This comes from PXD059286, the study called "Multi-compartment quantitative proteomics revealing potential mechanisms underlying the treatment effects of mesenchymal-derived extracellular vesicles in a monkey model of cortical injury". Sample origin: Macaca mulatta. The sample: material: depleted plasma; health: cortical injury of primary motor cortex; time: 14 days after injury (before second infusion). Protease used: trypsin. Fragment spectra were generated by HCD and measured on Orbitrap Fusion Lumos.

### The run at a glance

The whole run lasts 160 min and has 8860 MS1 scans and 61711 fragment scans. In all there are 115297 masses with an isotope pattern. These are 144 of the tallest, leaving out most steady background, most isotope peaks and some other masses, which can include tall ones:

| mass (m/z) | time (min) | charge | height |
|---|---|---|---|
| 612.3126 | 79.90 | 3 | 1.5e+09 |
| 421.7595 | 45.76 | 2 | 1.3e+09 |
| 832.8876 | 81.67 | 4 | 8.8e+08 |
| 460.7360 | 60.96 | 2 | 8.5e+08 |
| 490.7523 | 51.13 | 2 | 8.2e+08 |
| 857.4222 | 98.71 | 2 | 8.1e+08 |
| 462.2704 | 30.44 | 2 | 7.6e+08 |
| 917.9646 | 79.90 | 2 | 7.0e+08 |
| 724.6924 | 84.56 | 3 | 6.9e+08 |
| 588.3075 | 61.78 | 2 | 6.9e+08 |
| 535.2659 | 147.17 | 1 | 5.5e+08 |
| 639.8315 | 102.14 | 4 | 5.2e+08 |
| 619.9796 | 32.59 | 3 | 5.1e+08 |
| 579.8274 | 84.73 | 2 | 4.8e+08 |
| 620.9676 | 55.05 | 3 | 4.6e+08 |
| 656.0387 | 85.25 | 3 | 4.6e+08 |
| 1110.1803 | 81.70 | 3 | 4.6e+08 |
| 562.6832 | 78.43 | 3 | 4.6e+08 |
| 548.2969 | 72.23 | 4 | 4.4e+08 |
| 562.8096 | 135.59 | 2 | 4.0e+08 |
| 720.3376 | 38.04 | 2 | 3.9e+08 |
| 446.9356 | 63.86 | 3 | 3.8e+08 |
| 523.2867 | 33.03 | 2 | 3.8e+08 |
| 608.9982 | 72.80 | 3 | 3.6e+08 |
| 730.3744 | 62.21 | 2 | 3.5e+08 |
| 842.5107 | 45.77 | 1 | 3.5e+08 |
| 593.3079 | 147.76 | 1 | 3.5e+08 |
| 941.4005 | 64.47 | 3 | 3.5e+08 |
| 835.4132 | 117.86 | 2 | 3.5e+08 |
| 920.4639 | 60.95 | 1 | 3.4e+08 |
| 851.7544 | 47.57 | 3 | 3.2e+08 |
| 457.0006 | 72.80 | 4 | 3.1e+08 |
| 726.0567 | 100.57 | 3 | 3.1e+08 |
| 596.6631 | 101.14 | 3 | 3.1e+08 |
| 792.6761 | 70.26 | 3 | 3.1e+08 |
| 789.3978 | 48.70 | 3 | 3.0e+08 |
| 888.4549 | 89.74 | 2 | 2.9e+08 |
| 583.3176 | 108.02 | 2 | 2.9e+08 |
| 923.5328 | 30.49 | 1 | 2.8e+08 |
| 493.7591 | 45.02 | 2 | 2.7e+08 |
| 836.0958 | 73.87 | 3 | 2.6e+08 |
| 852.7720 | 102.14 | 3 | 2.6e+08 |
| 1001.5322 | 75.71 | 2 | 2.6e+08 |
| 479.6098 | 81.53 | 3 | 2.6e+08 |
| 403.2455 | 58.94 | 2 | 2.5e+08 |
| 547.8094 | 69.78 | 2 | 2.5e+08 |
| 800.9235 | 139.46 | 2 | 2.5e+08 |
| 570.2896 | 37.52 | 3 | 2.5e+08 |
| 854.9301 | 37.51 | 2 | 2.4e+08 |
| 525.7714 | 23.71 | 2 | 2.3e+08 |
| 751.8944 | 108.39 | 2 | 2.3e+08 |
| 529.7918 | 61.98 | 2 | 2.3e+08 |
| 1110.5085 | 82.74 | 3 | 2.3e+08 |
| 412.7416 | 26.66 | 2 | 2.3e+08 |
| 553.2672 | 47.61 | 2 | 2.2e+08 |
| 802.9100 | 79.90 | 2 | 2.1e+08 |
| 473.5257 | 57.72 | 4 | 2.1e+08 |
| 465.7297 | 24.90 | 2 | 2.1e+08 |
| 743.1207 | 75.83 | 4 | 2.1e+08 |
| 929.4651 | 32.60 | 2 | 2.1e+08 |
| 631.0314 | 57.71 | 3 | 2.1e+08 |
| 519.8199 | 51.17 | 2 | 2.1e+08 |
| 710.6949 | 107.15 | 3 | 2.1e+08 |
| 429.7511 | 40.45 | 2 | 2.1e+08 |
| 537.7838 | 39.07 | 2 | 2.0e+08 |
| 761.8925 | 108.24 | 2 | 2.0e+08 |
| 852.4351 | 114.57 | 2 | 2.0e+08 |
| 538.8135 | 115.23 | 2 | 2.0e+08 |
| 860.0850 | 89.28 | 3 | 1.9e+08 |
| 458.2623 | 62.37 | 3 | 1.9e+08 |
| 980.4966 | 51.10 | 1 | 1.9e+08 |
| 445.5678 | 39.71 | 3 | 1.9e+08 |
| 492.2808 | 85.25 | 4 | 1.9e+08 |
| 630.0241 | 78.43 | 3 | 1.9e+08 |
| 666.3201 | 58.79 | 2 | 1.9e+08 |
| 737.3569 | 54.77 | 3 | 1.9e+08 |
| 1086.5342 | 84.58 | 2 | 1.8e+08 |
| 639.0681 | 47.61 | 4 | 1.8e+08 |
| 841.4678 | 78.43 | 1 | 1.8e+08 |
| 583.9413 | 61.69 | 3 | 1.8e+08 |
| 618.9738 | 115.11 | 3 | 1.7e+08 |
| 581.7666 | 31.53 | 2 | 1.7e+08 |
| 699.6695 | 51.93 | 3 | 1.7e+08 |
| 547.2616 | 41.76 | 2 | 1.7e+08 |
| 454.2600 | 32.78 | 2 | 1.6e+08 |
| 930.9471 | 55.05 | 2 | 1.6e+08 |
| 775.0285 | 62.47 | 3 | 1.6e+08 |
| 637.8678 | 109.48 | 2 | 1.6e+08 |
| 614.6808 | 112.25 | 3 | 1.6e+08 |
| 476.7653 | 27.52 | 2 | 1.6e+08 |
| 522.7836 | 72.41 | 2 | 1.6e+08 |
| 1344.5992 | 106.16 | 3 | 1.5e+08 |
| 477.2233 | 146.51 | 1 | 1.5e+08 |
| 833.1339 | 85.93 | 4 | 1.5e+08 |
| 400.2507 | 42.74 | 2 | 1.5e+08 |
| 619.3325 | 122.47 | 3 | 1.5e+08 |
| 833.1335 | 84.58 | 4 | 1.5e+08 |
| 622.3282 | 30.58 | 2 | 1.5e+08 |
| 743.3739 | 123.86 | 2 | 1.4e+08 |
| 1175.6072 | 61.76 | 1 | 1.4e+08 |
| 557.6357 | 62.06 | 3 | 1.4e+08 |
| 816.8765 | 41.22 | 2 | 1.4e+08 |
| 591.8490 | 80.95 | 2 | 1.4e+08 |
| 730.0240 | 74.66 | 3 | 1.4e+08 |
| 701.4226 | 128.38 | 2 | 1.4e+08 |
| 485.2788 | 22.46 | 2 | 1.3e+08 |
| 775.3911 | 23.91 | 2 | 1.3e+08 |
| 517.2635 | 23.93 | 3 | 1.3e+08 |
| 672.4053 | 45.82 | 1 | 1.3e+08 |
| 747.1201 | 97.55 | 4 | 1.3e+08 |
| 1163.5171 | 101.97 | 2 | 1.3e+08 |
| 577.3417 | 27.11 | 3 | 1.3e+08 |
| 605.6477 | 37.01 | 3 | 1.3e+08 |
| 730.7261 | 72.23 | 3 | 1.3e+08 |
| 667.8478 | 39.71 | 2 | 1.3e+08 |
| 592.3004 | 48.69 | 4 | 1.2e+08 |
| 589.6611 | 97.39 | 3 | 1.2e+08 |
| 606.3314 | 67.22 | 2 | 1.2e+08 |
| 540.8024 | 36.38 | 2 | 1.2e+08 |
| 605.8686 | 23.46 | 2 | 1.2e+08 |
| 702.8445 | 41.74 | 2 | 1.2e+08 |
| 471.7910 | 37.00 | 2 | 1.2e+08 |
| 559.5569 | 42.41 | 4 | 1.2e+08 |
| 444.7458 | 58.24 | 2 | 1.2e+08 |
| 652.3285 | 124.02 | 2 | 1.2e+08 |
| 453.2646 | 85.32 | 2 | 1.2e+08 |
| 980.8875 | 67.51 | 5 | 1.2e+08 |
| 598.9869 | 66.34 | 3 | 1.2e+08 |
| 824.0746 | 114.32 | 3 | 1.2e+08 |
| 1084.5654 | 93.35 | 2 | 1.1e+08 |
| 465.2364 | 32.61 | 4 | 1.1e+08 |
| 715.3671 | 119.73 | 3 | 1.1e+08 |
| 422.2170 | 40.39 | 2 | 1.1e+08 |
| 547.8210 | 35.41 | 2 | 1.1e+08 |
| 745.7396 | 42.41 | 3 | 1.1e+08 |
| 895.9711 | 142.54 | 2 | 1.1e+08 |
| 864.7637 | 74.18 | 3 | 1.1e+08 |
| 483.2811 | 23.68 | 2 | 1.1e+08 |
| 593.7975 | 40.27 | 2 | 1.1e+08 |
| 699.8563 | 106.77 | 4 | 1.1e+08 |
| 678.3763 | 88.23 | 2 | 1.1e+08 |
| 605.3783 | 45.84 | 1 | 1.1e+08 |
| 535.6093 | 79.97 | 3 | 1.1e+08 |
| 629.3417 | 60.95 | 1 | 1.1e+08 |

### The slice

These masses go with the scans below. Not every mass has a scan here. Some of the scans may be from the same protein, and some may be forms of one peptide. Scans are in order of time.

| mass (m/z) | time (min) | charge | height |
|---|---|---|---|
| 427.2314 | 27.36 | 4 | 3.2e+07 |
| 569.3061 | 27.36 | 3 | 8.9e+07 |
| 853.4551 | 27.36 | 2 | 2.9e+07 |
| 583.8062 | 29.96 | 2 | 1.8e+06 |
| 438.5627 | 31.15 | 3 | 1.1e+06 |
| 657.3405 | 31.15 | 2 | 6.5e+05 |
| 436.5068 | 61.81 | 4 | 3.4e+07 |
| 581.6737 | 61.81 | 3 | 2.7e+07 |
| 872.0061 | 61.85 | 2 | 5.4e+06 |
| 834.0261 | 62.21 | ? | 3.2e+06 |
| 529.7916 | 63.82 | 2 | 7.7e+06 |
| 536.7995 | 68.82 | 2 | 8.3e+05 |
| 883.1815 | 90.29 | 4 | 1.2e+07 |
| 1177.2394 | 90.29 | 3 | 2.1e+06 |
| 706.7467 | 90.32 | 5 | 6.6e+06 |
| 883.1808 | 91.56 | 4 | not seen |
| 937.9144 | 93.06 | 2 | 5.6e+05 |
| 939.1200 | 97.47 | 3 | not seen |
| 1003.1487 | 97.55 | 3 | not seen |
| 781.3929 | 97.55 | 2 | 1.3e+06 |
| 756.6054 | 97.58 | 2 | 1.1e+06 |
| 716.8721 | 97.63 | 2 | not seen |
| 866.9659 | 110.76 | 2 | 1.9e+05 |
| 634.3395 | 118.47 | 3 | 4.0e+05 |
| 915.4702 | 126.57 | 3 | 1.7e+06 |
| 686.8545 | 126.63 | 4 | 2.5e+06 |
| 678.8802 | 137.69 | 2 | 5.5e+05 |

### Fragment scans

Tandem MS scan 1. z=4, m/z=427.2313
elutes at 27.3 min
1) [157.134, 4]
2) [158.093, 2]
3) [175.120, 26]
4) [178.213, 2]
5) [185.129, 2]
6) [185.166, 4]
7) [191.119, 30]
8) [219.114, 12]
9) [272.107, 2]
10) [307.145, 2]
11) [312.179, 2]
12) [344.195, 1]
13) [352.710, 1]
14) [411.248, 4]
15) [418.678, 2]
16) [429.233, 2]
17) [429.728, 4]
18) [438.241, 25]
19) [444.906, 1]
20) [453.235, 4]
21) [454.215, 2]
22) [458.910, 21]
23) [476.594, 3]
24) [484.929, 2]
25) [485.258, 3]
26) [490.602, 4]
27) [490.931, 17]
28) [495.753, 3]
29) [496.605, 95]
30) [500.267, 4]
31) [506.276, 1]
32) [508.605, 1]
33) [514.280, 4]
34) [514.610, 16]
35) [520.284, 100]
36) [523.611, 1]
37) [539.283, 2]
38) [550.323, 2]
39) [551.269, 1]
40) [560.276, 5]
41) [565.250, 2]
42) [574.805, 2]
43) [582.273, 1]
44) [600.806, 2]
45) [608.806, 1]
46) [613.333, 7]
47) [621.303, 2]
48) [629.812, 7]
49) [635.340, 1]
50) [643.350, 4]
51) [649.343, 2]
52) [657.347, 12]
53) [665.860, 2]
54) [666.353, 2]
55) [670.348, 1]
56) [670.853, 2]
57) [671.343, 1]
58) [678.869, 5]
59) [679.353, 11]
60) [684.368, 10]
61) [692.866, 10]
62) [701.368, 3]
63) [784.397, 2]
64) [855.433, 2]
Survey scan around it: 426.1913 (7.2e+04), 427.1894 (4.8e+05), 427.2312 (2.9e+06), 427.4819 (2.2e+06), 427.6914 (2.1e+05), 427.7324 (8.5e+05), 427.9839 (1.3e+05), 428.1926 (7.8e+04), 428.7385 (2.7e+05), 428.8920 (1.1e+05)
Peak identities: 175.120 = y1 +R; 312.179 = y2 +H; 411.248 = y3 +V; 352.710 = y5(2+) +HR; 438.241 = y8(2+) +GGG; 495.753 = y9(2+) +D; 560.276 = y10(2+) +E; 458.910 = y12(3+) +VR; 496.605 = y13(3+) +L; 520.284 = y14(3+) +A; 219.114 = b2 +FA; 158.093 = y1-17; 550.323 = y4-17; 344.195 = y5-17(2+); 429.728 = y8-17(2+); 551.269 = y10-18(2+); 629.812 = y11-17(2+); 679.353 = y12-17(2+); 191.119 = a2; 157.134 = internal-AL-28; 185.129 = internal-AL
Possible identities: {"FALVREDGGGHRVHR": "confident"}

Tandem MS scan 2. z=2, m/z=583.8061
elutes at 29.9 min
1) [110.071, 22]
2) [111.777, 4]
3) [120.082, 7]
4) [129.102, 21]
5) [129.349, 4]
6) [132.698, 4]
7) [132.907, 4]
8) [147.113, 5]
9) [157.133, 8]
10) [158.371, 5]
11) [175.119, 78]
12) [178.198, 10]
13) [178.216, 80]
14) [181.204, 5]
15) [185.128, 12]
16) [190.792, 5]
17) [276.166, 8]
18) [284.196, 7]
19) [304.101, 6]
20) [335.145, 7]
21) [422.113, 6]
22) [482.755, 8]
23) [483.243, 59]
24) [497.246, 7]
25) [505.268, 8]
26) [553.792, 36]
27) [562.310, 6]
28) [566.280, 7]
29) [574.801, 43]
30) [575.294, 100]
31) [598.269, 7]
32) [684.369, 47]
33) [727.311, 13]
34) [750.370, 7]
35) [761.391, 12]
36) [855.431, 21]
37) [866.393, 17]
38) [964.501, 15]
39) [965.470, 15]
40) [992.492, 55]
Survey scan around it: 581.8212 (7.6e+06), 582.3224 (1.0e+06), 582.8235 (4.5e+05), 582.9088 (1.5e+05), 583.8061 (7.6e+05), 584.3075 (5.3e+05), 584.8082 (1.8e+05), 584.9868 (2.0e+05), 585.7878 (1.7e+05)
Peak identities: 175.119 = y1 +R; 483.243 = y5; 598.269 = y6 +D; 727.311 = y7 +E; 185.128 = b2 +AL; 284.196 = b3 +V; 684.369 = b6 +RED; 855.431 = b9 +GGG; 992.492 = b10 +H; 866.393 = y8-17; 276.166 = b5-18(2+); 157.133 = a2; 964.501 = a10; 574.801 = precursor-18(2+); 575.294 = precursor-17(2+); 110.071 = imm(H)
Possible identities: {"ALVREDGGGHR": "confident"}

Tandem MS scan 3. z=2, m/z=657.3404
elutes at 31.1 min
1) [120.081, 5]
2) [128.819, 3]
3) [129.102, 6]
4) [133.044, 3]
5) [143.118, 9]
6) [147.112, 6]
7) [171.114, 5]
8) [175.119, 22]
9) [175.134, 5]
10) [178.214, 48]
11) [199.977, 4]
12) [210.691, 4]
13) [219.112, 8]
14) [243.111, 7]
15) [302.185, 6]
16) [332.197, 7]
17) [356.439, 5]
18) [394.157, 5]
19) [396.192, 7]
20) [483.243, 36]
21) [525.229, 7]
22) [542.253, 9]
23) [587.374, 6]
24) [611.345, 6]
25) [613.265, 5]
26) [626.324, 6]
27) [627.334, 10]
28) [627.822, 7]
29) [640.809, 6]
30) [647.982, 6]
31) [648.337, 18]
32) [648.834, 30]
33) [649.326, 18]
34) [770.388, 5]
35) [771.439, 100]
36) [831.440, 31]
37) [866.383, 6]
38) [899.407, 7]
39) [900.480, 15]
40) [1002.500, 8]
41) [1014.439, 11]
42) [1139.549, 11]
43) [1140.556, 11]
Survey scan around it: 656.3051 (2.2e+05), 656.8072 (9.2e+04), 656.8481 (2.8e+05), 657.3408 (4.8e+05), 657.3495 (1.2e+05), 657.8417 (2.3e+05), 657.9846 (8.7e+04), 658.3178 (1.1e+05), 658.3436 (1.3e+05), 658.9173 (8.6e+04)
Relative to scan 2, this peptide measures about 147.07 Da heavier. Recurring here: that scan's y1 and y5. Moved by the same mass: that scan's b2 to 332.197 (b3 here), b6 to 831.440 (b7 here), b9 to 1002.500 (b10 here), b10 to 1139.549 (b11 here).
Peak identities: 175.119 = y1 +R; 483.243 = y5; 219.112 = b2 +FA; 332.197 = b3 +L; 587.374 = b5 +VR; 831.440 = b7 +ED; 1002.500 = b10 +GGG; 1139.549 = b11 +H; 866.383 = y8-17; 648.337 = precursor-18(2+); 648.834 = precursor-17(2+); 120.081 = imm(F); 1140.556 = b11 M+1
Possible identities: {"FALVREDGGGHR": "confident"}

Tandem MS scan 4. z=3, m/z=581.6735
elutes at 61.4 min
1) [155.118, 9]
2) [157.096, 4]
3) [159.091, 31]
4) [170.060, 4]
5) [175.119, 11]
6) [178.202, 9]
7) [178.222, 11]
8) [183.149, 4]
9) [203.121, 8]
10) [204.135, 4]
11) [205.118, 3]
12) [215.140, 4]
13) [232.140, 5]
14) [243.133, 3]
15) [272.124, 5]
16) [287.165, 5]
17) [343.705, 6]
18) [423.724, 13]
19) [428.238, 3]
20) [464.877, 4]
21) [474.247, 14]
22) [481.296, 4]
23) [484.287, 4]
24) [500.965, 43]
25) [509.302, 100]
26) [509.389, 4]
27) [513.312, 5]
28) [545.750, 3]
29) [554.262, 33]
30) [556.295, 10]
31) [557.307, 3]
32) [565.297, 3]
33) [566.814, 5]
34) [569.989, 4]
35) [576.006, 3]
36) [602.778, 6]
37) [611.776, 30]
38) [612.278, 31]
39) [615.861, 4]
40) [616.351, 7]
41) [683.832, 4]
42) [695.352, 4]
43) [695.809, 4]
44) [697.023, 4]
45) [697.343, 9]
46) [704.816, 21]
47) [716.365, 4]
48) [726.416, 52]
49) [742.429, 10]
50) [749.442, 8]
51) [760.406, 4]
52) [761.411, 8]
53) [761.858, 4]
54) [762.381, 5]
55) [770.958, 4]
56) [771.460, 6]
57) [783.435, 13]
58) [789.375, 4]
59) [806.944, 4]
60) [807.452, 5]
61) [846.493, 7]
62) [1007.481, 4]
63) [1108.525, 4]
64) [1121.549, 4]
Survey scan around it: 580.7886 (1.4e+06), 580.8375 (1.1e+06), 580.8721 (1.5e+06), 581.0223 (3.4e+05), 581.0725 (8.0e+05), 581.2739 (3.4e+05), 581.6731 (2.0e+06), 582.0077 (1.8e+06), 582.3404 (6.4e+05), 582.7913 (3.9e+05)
Peak identities: 175.119 = y1 +R; 513.312 = y4 +PQL; 509.302 = y9(2+); 566.814 = y10(2+) +D; 616.351 = y11(2+) +V; 500.965 = y13(3+) +LR; 243.133 = b2 +LE; 726.416 = b6; 783.435 = b7 +G; 615.861 = b11(2+); 749.442 = y6-17; 846.493 = y7-17; 742.429 = y13-17(2+); 806.944 = y14-17(2+); 215.140 = a2; 576.006 = precursor-17(3+); 272.124 = internal-VDG; 484.287 = internal-LRVD; 807.452 = y14-17(2+) M+1
Possible identities: {"LELRVDGPPPRPQLR": "confident"}

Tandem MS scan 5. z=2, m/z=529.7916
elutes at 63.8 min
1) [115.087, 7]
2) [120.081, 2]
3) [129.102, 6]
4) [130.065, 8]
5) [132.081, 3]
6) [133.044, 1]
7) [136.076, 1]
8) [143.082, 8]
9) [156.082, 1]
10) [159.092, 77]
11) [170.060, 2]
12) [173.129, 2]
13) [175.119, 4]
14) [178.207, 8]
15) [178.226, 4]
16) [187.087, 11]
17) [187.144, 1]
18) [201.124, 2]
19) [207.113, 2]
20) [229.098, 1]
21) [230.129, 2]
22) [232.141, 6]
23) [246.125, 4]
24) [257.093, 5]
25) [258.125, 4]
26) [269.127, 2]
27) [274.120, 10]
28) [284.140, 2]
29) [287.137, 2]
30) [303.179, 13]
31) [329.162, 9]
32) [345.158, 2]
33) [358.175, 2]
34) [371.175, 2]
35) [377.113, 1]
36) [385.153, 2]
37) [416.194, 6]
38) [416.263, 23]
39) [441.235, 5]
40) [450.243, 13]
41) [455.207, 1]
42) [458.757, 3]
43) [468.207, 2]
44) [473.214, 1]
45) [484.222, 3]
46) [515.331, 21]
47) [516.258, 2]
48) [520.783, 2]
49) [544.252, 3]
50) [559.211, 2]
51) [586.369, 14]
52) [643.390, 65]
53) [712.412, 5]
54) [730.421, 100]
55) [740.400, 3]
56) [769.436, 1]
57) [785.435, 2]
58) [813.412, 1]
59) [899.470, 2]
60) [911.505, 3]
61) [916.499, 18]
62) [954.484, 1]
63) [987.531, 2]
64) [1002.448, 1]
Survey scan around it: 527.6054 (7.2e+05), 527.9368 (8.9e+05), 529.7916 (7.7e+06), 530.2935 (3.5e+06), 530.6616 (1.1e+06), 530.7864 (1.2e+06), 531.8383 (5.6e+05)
Peak identities: 175.119 = y1 +R; 232.141 = y2 +G; 303.179 = y3 +A; 416.263 = y4 +L; 515.331 = y5 +V; 586.369 = y6 +A; 643.390 = y7 +G; 730.421 = y8 +S; 916.499 = y9 +W; 458.757 = y9(2+); 987.531 = y10 +A; 143.082 = b2 +AA; 329.162 = b3 +W; 416.194 = b4 +S; 473.214 = b5 +G; 544.252 = b6 +A; 712.412 = y8-18; 899.470 = y9-17; 450.243 = y9-17(2+); 455.207 = b5-18; 115.087 = a2; 516.258 = a6; 520.783 = precursor-18(2+); 230.129 = internal-AW-28; 246.125 = internal-WS-28; 258.125 = internal-AW; 274.120 = internal-WS; 345.158 = internal-AWS; 159.092 = imm(W)
Possible identities: {"AAWSGAVLAGR": "confident"}

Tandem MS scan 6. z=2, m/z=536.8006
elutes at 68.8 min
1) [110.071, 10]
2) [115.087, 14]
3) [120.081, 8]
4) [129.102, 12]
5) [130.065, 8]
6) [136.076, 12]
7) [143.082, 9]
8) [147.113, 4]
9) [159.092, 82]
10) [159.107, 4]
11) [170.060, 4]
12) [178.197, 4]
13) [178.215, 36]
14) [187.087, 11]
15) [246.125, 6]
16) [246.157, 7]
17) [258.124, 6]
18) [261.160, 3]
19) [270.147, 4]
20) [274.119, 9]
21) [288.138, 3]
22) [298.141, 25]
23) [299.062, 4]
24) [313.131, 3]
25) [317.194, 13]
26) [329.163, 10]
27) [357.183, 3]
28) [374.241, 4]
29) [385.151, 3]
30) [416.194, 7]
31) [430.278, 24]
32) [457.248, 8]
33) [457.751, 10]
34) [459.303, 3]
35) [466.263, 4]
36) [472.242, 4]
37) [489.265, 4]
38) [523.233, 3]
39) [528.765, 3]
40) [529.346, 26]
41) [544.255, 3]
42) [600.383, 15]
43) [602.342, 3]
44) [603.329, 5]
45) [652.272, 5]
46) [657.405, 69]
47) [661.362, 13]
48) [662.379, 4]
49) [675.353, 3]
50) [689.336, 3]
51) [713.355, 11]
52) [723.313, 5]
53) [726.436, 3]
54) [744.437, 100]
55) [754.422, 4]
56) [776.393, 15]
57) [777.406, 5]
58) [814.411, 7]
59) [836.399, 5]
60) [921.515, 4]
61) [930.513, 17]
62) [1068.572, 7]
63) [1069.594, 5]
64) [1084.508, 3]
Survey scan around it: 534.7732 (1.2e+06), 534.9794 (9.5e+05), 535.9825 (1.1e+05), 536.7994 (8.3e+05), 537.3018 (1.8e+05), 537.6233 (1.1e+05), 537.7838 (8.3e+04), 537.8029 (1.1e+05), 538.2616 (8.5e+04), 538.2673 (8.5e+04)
Against scan 5, this peptide measures about 14.02 Da heavier. Shared peaks include that scan's b2, b3, b4 and b6. Shifted by that mass: scan 5's y2 to 246.157, y3 to 317.194, y4 to 430.278, y5 to 529.346, y6 to 600.383.
Peak identities: 246.157 = y2 +GR[Methyl]; 317.194 = y3 +A; 430.278 = y4 +L; 529.346 = y5 +V; 600.383 = y6 +A; 657.405 = y7 +G; 744.437 = y8 +S; 930.513 = y9 +W; 143.082 = b2 +AA; 329.163 = b3 +W; 416.194 = b4 +S; 544.255 = b6 +GA; 457.248 = y9-17(2+); 115.087 = a2; 246.125 = internal-WS-28; 258.124 = internal-AW; 274.119 = internal-WS; 159.092 = imm(W)
Possible identities: {"AAWSGAVLAGR[Methyl]": "probable"}

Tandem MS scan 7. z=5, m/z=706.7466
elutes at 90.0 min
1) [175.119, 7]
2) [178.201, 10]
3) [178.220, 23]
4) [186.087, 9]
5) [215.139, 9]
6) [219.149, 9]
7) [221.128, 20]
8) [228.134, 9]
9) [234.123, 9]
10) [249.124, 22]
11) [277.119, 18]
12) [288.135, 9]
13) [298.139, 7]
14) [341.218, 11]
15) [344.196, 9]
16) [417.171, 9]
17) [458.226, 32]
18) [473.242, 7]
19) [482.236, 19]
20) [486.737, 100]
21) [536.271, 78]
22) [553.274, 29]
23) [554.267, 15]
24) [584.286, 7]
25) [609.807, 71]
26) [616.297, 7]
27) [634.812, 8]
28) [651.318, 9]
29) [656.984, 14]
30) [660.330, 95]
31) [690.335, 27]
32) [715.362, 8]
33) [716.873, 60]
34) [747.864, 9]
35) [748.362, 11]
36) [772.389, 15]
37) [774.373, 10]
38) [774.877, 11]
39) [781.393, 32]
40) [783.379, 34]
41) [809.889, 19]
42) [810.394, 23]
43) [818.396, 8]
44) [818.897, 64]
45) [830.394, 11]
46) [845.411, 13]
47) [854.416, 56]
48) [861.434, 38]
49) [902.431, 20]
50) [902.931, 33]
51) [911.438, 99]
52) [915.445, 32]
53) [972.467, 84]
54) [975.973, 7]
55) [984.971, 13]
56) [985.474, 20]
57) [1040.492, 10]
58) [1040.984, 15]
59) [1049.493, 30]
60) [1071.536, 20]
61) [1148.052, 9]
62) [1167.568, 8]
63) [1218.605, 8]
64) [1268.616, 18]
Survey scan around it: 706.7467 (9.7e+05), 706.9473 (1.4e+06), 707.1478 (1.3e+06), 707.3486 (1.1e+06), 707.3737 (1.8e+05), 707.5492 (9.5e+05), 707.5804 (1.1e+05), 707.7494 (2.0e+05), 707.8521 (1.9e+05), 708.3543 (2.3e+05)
Peak identities: 175.119 = y1 +R; 482.236 = y4 +GSY; 553.274 = y5 +A; 690.335 = y6 +H; 818.396 = y7 +Q; 915.445 = y8 +P; 458.226 = y8(2+); 972.467 = y9 +G; 486.737 = y9(2+); 1071.536 = y10 +V; 536.271 = y10(2+); 1218.605 = y11 +F; 609.807 = y11(2+); 660.330 = y12(2+) +T; 716.873 = y13(2+) +L; 781.393 = y14(2+) +E; 616.297 = b6; 715.362 = b7 +V; 830.394 = b8 +D; 1167.568 = b11 +TVH; 584.286 = b11(2+); 1268.616 = b12 +T; 634.812 = b12(2+); 747.864 = b14(2+) +PE; 783.379 = b15(2+) +A; 818.897 = b16(2+) +A; 854.416 = b17(2+) +A; 911.438 = b18(2+) +N; 984.971 = b19(2+) +F; 656.984 = b19(3+); 1049.493 = b20(2+) +E; 651.318 = y12-18(2+); 772.389 = y14-18(2+); 774.373 = b15-18(2+); 809.889 = b16-18(2+); 845.411 = b17-18(2+); 902.431 = b18-18(2+); 902.931 = b18-17(2+); 975.973 = b19-18(2+); 1040.492 = b20-18(2+); 1040.984 = b20-17(2+); 1148.052 = b22-17(2+); 186.087 = internal-AN; 215.139 = internal-LT; 221.128 = internal-TF-28; 249.124 = internal-TF; 277.119 = internal-FE; 298.139 = internal-PEA; 748.362 = b14(2+) M+1; 774.877 = b15-18(2+) M+1; 810.394 = b16-18(2+) M+1; 985.474 = b19(2+) M+1
Possible identities: {"EGETKAVDTVHTPEAAANFELTFVGPQHAGSYR": "confident"}

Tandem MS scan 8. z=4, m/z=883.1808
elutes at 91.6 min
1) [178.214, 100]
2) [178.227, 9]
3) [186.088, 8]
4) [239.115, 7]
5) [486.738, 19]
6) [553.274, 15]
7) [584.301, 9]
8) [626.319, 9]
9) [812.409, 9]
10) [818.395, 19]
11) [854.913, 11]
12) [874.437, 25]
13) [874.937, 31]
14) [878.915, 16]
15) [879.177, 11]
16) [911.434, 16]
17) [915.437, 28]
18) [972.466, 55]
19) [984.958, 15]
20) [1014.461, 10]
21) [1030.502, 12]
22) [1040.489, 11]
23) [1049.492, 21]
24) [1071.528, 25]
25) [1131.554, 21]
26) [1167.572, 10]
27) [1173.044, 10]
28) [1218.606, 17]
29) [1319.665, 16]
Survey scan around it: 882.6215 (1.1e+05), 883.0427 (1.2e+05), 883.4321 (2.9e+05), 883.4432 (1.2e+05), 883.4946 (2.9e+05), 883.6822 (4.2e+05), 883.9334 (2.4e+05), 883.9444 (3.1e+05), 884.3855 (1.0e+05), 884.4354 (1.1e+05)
Same neutral mass as scan 7, at another charge, but 2 min later. Recurring here: scan 7's b20(2+), y5, y7, y8, y9, y9(2+), y10 and y11.
Peak identities: 553.274 = y5; 818.395 = y7 +QH; 915.437 = y8 +P; 972.466 = y9 +G; 486.738 = y9(2+); 1071.528 = y10 +V; 1218.606 = y11 +F; 1319.665 = y12 +T; 854.913 = y15(2+) +FEL; 1131.554 = y21(2+); 1030.502 = b10; 1167.572 = b11 +H; 911.434 = b18(2+); 984.958 = b19(2+) +F; 1049.492 = b20(2+) +E; 1040.489 = b20-18(2+); 878.915 = precursor-17(4+); 186.088 = internal-AN; 239.115 = internal-HT
Possible identities: {"EGETKAVDTVHTPEAAANFELTFVGPQHAGSYR": "probable"}

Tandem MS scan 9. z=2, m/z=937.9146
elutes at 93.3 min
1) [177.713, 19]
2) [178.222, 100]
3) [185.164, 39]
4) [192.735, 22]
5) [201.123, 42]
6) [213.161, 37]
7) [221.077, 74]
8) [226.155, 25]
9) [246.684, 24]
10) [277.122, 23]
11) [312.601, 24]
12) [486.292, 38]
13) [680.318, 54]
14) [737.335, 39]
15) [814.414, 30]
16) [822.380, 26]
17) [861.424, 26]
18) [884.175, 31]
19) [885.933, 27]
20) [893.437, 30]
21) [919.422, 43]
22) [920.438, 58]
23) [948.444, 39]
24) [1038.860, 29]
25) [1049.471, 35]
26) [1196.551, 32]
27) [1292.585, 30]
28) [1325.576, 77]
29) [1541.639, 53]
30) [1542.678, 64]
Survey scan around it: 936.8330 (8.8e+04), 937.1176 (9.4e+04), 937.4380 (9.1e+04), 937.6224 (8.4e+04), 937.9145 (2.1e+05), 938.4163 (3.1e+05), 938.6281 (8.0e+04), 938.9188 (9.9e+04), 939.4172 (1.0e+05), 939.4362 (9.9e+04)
Peak identities: 221.077 = y2 +SD; 680.318 = b5; 737.335 = b6 +G; 948.444 = b8 +PN; 1049.471 = b9 +T; 1196.551 = b10 +F; 1325.576 = b11 +E; 1541.639 = b13 +SE; 920.438 = a8
Possible identities: {"YRSSWGPNTFESELSD": "confident"}

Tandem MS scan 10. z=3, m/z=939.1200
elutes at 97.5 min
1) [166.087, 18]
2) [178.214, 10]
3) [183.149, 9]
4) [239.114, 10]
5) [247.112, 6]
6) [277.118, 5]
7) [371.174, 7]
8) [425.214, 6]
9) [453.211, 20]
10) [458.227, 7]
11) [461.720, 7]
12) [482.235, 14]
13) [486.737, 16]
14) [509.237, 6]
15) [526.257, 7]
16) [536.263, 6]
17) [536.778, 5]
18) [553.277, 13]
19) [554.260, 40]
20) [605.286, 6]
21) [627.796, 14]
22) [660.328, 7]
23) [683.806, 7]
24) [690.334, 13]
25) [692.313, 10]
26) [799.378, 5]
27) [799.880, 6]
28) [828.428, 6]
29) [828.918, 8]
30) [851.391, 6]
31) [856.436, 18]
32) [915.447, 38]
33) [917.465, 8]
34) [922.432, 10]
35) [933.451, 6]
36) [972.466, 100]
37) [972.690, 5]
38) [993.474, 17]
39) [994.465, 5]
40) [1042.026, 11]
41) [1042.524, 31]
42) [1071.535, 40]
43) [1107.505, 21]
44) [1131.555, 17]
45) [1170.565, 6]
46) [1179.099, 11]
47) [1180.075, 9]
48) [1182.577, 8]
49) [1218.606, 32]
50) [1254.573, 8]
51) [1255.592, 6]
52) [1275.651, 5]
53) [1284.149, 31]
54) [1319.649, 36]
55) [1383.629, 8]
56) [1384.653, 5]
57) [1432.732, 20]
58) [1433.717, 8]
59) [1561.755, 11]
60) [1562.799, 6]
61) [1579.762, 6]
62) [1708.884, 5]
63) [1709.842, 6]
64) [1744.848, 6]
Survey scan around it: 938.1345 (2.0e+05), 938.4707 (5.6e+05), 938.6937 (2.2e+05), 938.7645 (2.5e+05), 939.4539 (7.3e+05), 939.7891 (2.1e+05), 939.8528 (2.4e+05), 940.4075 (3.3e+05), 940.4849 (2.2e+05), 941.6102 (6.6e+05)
Relative to scan 8, this peptide measures about 714.36 Da lighter. Shared peaks include scan 8's y5, y8, y9, y9(2+), y10, y11, y12 and y21(2+). Moved by the same mass, divided by the ion's charge: that scan's b11 to 453.211 (b4 here), b19(2+) to 627.796 (b12(2+) here), b20(2+) to 692.313 (b13(2+) here).
Peak identities: 425.214 = y3 +SYR; 482.235 = y4 +G; 553.277 = y5 +A; 690.334 = y6 +H; 915.447 = y8 +PQ; 458.227 = y8(2+); 972.466 = y9 +G; 486.737 = y9(2+); 1071.535 = y10 +V; 536.263 = y10(2+); 1218.606 = y11 +F; 1319.649 = y12 +T; 660.328 = y12(2+); 1432.732 = y13 +L; 1561.755 = y14 +E; 1131.555 = y21(2+); 453.211 = b4; 554.260 = b5 +T; 851.391 = b8 +PEA; 922.432 = b9 +A; 461.720 = b9(2+); 993.474 = b10 +A; 1107.505 = b11 +N; 1254.573 = b12 +F; 627.796 = b12(2+); 1383.629 = b13 +E; 692.313 = b13(2+); 799.378 = b15(2+) +LT; 1744.848 = b16 +F; 683.806 = b13-17(2+); 1579.762 = b15-18; 933.451 = precursor-17(3+); 239.114 = internal-HT; 277.118 = internal-FE; 799.880 = b15(2+) M+1
Possible identities: {"DTVHTPEAAANFELTFVGPQHAGSYR": "confident"}

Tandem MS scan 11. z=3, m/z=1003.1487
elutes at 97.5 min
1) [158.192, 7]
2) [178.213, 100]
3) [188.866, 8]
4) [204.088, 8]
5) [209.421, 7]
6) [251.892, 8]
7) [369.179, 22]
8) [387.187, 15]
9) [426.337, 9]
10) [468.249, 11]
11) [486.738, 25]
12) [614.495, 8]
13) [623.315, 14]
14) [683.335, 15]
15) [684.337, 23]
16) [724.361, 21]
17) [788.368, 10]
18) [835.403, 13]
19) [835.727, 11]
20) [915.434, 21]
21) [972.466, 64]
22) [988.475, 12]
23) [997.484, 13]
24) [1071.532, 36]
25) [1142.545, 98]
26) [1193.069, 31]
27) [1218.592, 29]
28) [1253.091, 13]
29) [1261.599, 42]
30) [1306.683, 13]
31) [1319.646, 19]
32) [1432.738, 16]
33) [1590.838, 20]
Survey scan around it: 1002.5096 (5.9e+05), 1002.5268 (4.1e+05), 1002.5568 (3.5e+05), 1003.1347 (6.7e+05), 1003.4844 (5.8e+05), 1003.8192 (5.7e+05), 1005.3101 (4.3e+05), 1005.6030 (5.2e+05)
Peak identities: 915.434 = y8; 972.466 = y9 +G; 486.738 = y9(2+); 1071.532 = y10 +V; 1218.592 = y11 +F; 1319.646 = y12 +T; 1432.738 = y13 +L; 1142.545 = y21(2+); 1193.069 = y22(2+) +T; 1261.599 = y23(2+) +H; 387.187 = b4; 623.315 = b6 +VH; 724.361 = b7 +T; 788.368 = b15(2+); 1253.091 = y23-17(2+); 369.179 = b4-18; 468.249 = b5-18; 997.484 = precursor-17(3+)
Possible identities: {"AVDTVHTPEAAANFELTFVGPQHAGSYR with a sodium ion in place of a proton (+21.982 Da); the site is not settled": "possible"}

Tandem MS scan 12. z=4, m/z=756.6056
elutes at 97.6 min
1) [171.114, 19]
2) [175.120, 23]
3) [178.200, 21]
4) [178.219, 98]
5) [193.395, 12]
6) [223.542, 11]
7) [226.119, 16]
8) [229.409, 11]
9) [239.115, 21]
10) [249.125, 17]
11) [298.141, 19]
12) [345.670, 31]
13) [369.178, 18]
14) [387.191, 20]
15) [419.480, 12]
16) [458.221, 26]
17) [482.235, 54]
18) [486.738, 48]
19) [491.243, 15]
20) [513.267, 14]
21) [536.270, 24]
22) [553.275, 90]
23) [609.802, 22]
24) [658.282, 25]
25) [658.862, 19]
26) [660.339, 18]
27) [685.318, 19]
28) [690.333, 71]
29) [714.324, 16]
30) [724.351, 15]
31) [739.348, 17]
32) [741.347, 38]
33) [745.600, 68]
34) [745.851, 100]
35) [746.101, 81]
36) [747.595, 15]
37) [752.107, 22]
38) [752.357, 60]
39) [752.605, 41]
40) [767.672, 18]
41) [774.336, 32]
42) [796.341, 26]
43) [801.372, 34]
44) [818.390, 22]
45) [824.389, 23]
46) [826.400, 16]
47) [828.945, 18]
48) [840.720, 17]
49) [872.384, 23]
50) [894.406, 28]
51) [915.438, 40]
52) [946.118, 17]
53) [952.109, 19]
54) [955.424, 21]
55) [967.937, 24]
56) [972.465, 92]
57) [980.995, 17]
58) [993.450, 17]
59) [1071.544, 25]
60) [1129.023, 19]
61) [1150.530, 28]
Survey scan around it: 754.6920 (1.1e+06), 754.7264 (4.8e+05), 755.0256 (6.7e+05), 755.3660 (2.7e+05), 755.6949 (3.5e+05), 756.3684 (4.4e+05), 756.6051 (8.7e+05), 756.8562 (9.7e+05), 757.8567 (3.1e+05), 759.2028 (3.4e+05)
Compared with scan 10, the neutral mass is about 208.06 Da heavier. Shared peaks include that scan's y6, y8, y8(2+), y9, y9(2+), y10, y10(2+) and y12(2+). Moved by the same mass, divided by the ion's charge: scan 10's b13(2+) to 796.341 (b15(2+) here).
Peak identities: 175.120 = y1 +R; 482.235 = y4 +GSY; 553.275 = y5 +A; 690.333 = y6 +H; 345.670 = y6(2+); 818.390 = y7 +Q; 915.438 = y8 +P; 458.221 = y8(2+); 972.465 = y9 +G; 486.738 = y9(2+); 1071.544 = y10 +V; 536.270 = y10(2+); 609.802 = y11(2+) +F; 660.339 = y12(2+) +T; 1150.530 = y21(2+); 685.318 = y25(4+); 171.114 = b2 +AV; 387.191 = b4 +DT; 724.351 = b7 +VHT; 658.282 = b13(2+); 796.341 = b15(2+) +FE; 824.389 = b23(3+); 801.372 = y7-17; 955.424 = y9-17; 369.178 = b4-18; 894.406 = b17-18(2+); 967.937 = b18-18(2+); 752.107 = precursor-18(4+); 752.357 = precursor-17(4+); 226.119 = internal-PQ; 239.115 = internal-HT; 249.125 = internal-TF; 752.605 = precursor-17(4+) M+1
Possible identities: {"AVDTVHTPEAAANFELTFVGPQHAGSYR and a calcium ion in place of two protons (+37.947 Da), position not fixed by the fragments": "probable"}

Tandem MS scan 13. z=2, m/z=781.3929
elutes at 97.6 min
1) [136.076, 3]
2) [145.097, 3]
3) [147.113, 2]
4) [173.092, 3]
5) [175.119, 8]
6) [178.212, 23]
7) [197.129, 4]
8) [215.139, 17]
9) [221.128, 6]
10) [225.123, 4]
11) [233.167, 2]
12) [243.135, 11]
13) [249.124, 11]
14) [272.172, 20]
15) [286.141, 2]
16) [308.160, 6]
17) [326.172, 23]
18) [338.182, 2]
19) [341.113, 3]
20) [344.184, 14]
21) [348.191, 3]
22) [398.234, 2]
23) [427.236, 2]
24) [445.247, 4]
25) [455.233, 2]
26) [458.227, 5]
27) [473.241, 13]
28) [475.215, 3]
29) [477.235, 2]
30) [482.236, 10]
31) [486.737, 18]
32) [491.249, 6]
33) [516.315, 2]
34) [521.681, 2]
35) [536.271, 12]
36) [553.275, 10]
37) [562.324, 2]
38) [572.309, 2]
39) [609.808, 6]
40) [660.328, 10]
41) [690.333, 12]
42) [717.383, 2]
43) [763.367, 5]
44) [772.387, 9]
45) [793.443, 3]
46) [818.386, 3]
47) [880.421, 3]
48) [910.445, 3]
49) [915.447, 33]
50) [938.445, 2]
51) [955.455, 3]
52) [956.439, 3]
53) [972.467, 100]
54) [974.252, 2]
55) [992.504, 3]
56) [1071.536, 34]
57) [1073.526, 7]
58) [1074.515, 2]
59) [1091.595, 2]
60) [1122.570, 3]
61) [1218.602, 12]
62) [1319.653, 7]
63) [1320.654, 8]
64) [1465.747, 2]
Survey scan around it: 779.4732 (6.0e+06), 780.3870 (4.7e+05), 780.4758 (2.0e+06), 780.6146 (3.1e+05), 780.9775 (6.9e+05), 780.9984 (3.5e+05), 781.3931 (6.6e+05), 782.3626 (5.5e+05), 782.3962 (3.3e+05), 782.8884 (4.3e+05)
Compared with scan 10, the neutral mass is about 1253.57 Da lighter. The peaks in common include scan 10's y8(2+), y9, y9(2+), y10, y10(2+), y11, y12 and y12(2+).
Peak identities: 175.119 = y1 +R; 338.182 = y2 +Y; 482.236 = y4 +GS; 553.275 = y5 +A; 690.333 = y6 +H; 818.386 = y7 +Q; 915.447 = y8 +P; 458.227 = y8(2+); 972.467 = y9 +G; 486.737 = y9(2+); 1071.536 = y10 +V; 536.271 = y10(2+); 1218.602 = y11 +F; 609.808 = y11(2+); 1319.653 = y12 +T; 660.328 = y12(2+); 243.135 = b2 +EL; 344.184 = b3 +T; 491.249 = b4 +F; 225.123 = b2-18; 326.172 = b3-18; 473.241 = b4-18; 572.309 = b5-18; 215.139 = a2; 772.387 = precursor-18(2+); 221.128 = internal-TF-28; 249.124 = internal-TF; 348.191 = internal-TFV; 136.076 = imm(Y); 1320.654 = y12 M+1
Possible identities: {"ELTFVGPQHAGSYR": "confident"}

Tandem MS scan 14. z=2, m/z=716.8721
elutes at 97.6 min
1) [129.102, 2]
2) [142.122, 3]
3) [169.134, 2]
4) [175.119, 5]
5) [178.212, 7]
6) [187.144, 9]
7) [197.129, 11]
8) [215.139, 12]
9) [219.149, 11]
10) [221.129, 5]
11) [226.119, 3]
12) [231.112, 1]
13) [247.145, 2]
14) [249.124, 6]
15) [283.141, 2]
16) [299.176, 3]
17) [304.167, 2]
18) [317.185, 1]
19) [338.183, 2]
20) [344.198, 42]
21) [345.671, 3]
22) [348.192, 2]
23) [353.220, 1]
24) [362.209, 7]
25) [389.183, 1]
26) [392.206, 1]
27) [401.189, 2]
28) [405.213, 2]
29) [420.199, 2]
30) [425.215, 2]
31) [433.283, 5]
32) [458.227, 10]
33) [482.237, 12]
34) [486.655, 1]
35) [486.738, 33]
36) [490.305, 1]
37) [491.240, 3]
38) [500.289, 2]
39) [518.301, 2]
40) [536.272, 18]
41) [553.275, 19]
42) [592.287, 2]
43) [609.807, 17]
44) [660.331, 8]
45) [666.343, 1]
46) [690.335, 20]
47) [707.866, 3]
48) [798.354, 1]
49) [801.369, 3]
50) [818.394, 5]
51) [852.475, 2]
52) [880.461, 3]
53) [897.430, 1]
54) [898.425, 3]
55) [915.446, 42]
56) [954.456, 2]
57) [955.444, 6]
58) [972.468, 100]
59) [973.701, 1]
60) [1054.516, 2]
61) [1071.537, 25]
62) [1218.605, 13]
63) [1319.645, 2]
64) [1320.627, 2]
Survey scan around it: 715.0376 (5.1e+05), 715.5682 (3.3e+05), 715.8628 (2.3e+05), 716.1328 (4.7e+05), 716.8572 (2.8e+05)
Compared with scan 13, this peptide measures about 129.04 Da lighter. Recurring here: that scan's y9, y9(2+), y10, y10(2+), y11, y11(2+), y12 and y12(2+). Moved by the same mass: scan 13's b3 to 215.139 (b2 here), b4 to 362.209 (b3 here).
Peak identities: 175.119 = y1 +R; 338.183 = y2 +Y; 425.215 = y3 +S; 482.237 = y4 +G; 553.275 = y5 +A; 690.335 = y6 +H; 345.671 = y6(2+); 818.394 = y7 +Q; 915.446 = y8 +P; 458.227 = y8(2+); 972.468 = y9 +G; 486.738 = y9(2+); 1071.537 = y10 +V; 536.272 = y10(2+); 1218.605 = y11 +F; 609.807 = y11(2+); 1319.645 = y12 +T; 660.331 = y12(2+); 215.139 = b2 +LT; 362.209 = b3 +F; 518.301 = b5 +VG; 801.369 = y7-17; 401.189 = y7-17(2+); 897.430 = y8-18; 898.425 = y8-17; 954.456 = y9-18; 955.444 = y9-17; 1054.516 = y10-17; 197.129 = b2-18; 344.198 = b3-18; 500.289 = b5-18; 187.144 = a2; 490.305 = a5; 707.866 = precursor-18(2+); 219.149 = internal-FV-28; 221.129 = internal-TF-28; 226.119 = internal-PQ; 231.112 = internal-TF-18; 247.145 = internal-FV; 249.124 = internal-TF; 283.141 = internal-GPQ; 304.167 = internal-FVG; 348.192 = internal-TFV; 405.213 = internal-TFVG; 420.199 = internal-GPQH; 491.240 = internal-PQHAG
Possible identities: {"LTFVGPQHAGSYR": "confident"}

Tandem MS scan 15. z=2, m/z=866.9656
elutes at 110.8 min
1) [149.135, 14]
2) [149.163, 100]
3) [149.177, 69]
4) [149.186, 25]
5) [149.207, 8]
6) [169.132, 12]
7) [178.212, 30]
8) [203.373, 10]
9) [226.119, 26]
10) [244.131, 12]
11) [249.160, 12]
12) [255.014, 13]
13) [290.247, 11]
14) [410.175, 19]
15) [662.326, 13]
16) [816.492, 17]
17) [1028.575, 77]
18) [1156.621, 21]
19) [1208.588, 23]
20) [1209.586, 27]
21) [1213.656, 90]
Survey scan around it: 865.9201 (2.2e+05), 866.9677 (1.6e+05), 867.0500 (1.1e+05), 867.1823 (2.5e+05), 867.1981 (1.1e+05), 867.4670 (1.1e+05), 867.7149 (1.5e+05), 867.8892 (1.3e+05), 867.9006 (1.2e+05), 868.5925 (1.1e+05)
Peak identities: 816.492 = y8; 1028.575 = y10 +PD; 1156.621 = y12 +GA; 1213.656 = y13 +G; 244.131 = b3 +GSV; 226.119 = b3-18
Possible identities: {"GSVYIGGAPDVTILTGGR": "probable"}

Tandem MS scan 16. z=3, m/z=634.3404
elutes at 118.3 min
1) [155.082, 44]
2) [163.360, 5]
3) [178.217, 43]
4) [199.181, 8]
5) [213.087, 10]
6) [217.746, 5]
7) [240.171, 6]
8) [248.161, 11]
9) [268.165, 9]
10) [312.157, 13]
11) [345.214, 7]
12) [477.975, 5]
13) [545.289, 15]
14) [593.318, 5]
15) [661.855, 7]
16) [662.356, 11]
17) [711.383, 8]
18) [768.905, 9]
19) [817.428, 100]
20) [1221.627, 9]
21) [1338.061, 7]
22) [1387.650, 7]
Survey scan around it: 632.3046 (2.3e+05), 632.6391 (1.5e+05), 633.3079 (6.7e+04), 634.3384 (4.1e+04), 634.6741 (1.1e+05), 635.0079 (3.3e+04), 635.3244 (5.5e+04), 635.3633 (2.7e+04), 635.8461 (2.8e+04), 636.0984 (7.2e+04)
Peak identities: 248.161 = y2 +TK; 1221.627 = y10; 661.855 = y11(2+) +T; 711.383 = y12(2+) +V; 768.905 = y13(2+) +D; 817.428 = y14(2+) +P; 545.289 = y14(3+); 155.082 = b2 +GP; 268.165 = b3 +I; 662.356 = b7-18; 240.171 = a3; 213.087 = internal-PD; 312.157 = internal-PDV
Possible identities: {"GPIPDVTFELLREGETK": "probable"}

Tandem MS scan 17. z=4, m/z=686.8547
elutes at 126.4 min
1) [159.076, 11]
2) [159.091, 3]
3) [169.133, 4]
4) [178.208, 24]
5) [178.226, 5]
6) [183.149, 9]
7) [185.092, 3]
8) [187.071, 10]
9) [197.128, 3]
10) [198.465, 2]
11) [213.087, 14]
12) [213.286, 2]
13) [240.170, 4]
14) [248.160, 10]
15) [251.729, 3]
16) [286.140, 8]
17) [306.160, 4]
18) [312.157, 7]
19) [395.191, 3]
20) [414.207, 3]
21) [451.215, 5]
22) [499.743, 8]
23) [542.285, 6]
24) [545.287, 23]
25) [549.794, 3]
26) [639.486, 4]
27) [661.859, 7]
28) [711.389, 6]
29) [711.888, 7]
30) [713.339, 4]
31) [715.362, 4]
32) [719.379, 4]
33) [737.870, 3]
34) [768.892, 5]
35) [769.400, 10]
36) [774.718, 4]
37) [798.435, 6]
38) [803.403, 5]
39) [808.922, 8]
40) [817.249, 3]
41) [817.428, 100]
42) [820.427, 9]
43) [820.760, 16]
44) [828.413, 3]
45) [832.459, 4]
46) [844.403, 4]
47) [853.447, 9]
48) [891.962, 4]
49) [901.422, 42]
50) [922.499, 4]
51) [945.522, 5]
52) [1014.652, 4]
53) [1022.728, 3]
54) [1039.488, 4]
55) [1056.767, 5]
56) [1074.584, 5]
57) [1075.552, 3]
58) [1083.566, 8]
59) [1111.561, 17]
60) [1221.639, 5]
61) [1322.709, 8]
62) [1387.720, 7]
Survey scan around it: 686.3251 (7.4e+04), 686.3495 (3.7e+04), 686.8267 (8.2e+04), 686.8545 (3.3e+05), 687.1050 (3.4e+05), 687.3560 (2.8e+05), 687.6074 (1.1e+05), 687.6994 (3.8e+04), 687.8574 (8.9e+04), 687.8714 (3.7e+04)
Compared with scan 16, this peptide measures about 843.39 Da heavier. Shared peaks include that scan's y2, y10, y11(2+), y12(2+), y13(2+), y14(2+) and y14(3+). Shifted by that mass: that scan's b3 to 1111.561 (b10 here).
Peak identities: 248.160 = y2 +TK; 719.379 = y6; 832.459 = y7 +L; 1074.584 = y9 +EL; 1221.639 = y10 +F; 1322.709 = y11 +T; 661.859 = y11(2+); 711.389 = y12(2+) +V; 768.892 = y13(2+) +D; 817.428 = y14(2+) +P; 545.287 = y14(3+); 922.499 = y16(2+) +PI; 820.427 = y21(3+); 853.447 = y22(3+) +V; 187.071 = b2 +DA; 286.140 = b3 +V; 715.362 = b6 +LRC[Carbamidomethyl]; 844.403 = b7 +E; 901.422 = b8 +G; 451.215 = b8(2+); 499.743 = b9(2+) +P; 1111.561 = b10 +I; 808.922 = y14-17(2+); 159.076 = a2; 1083.566 = a10; 185.092 = internal-PD-28; 213.087 = internal-PD; 312.157 = internal-PDV; 711.888 = y12(2+) M+1; 769.400 = y13(2+) M+1; 820.760 = y21(3+) M+1
Possible identities: {"DAVLRC[Carbamidomethyl]EGPIPDVTFELLREGETK": "confident"}

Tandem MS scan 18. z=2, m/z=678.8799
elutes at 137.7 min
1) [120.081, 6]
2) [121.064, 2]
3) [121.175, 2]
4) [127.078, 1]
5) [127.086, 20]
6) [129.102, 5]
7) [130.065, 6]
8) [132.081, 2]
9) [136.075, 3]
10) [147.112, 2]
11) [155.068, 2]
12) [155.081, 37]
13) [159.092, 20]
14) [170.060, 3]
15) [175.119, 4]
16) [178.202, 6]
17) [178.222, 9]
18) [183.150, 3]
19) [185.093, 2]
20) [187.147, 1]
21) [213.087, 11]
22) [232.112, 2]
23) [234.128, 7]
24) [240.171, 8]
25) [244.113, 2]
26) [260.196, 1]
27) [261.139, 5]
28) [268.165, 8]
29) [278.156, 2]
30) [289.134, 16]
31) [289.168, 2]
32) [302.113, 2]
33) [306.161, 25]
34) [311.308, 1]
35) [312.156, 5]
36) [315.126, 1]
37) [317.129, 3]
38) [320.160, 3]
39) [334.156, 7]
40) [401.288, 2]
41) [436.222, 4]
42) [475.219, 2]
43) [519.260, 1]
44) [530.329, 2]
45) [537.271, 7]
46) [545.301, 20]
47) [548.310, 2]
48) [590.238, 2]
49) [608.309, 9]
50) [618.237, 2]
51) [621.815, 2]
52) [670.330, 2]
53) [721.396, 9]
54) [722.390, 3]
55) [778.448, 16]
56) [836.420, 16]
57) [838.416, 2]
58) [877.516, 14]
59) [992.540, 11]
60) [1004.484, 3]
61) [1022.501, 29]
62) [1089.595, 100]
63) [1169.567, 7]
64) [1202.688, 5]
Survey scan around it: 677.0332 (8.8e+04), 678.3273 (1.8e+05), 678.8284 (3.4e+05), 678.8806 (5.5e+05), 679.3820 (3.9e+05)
Compared with scan 16, this peptide measures about 544.25 Da lighter. Shared peaks include scan 16's b2 and b3. Shifted by that mass, divided by the ion's charge: scan 16's y14(2+) to 545.301 (y9(2+) here).
Peak identities: 175.119 = y1 +R; 401.288 = y3 +LL; 530.329 = y4 +E; 778.448 = y6 +TF; 877.516 = y7 +V; 992.540 = y8 +D; 1089.595 = y9 +P; 545.301 = y9(2+); 1202.688 = y10 +I; 155.081 = b2 +GP; 268.165 = b3 +I; 127.086 = a2; 240.171 = a3; 185.093 = internal-PD-28; 213.087 = internal-PD; 312.156 = internal-PDV; 120.081 = imm(F)
Possible identities: {"GPIPDVTFELLR": "confident"}

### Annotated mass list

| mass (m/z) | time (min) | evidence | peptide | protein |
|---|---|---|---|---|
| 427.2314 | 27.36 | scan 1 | FALVREDGGGHRVHR | A1BG |
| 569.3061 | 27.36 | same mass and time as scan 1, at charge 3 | FALVREDGGGHRVHR | A1BG |
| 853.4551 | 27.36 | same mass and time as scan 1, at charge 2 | FALVREDGGGHRVHR | A1BG |
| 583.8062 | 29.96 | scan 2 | ALVREDGGGHR | A1BG |
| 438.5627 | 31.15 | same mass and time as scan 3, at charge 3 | FALVREDGGGHR | A1BG |
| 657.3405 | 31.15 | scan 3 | FALVREDGGGHR | A1BG |
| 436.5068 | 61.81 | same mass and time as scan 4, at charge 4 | LELRVDGPPPRPQLR | A1BG |
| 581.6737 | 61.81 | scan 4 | LELRVDGPPPRPQLR | A1BG |
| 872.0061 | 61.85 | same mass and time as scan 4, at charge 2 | LELRVDGPPPRPQLR | A1BG |
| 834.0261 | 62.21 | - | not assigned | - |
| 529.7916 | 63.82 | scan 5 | AAWSGAVLAGR | A1BG |
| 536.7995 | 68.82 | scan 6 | AAWSGAVLAGR[Methyl] | A1BG |
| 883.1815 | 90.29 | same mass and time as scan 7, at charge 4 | EGETKAVDTVHTPEAAANFELTFVGPQHAGSYR | A1BG |
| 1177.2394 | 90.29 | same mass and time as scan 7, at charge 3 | EGETKAVDTVHTPEAAANFELTFVGPQHAGSYR | A1BG |
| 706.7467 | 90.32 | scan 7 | EGETKAVDTVHTPEAAANFELTFVGPQHAGSYR | A1BG |
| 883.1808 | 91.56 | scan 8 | EGETKAVDTVHTPEAAANFELTFVGPQHAGSYR | A1BG |
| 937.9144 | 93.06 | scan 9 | YRSSWGPNTFESELSD | A1BG |
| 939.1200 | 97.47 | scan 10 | DTVHTPEAAANFELTFVGPQHAGSYR | A1BG |
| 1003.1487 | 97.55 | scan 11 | AVDTVHTPEAAANFELTFVGPQHAGSYR + a sodium ion in place of a proton (+21.982 Da) (site open) (only a guess) | A1BG, if the peptide is right |
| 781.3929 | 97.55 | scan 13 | ELTFVGPQHAGSYR | A1BG |
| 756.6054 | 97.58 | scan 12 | AVDTVHTPEAAANFELTFVGPQHAGSYR with a calcium ion in place of two protons (+37.947 Da); the site is not settled | A1BG |
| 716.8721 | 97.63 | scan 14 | LTFVGPQHAGSYR | A1BG |
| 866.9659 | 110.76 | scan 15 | GSVYIGGAPDVTILTGGR | Basement membrane-specific heparan sulfate proteoglycan core protein (G7MHF2) |
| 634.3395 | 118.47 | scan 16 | GPIPDVTFELLREGETK | A1BG |
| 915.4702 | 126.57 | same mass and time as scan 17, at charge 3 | DAVLRC[Carbamidomethyl]EGPIPDVTFELLREGETK | A1BG |
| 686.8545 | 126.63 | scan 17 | DAVLRC[Carbamidomethyl]EGPIPDVTFELLREGETK | A1BG |
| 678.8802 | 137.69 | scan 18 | GPIPDVTFELLR | A1BG |

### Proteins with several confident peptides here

- Scans 1, 2, 3, 4, 5, 6, 7, 8, 9, 10, 12, 13, 14, 16, 17 and 18: 14 peptides of Alpha-1-B glycoprotein (A1BG, F7FJQ0). These scans cover residues 387-401, 445-522 and 525-540 of its 549 residues. Scan 11 may belong here too.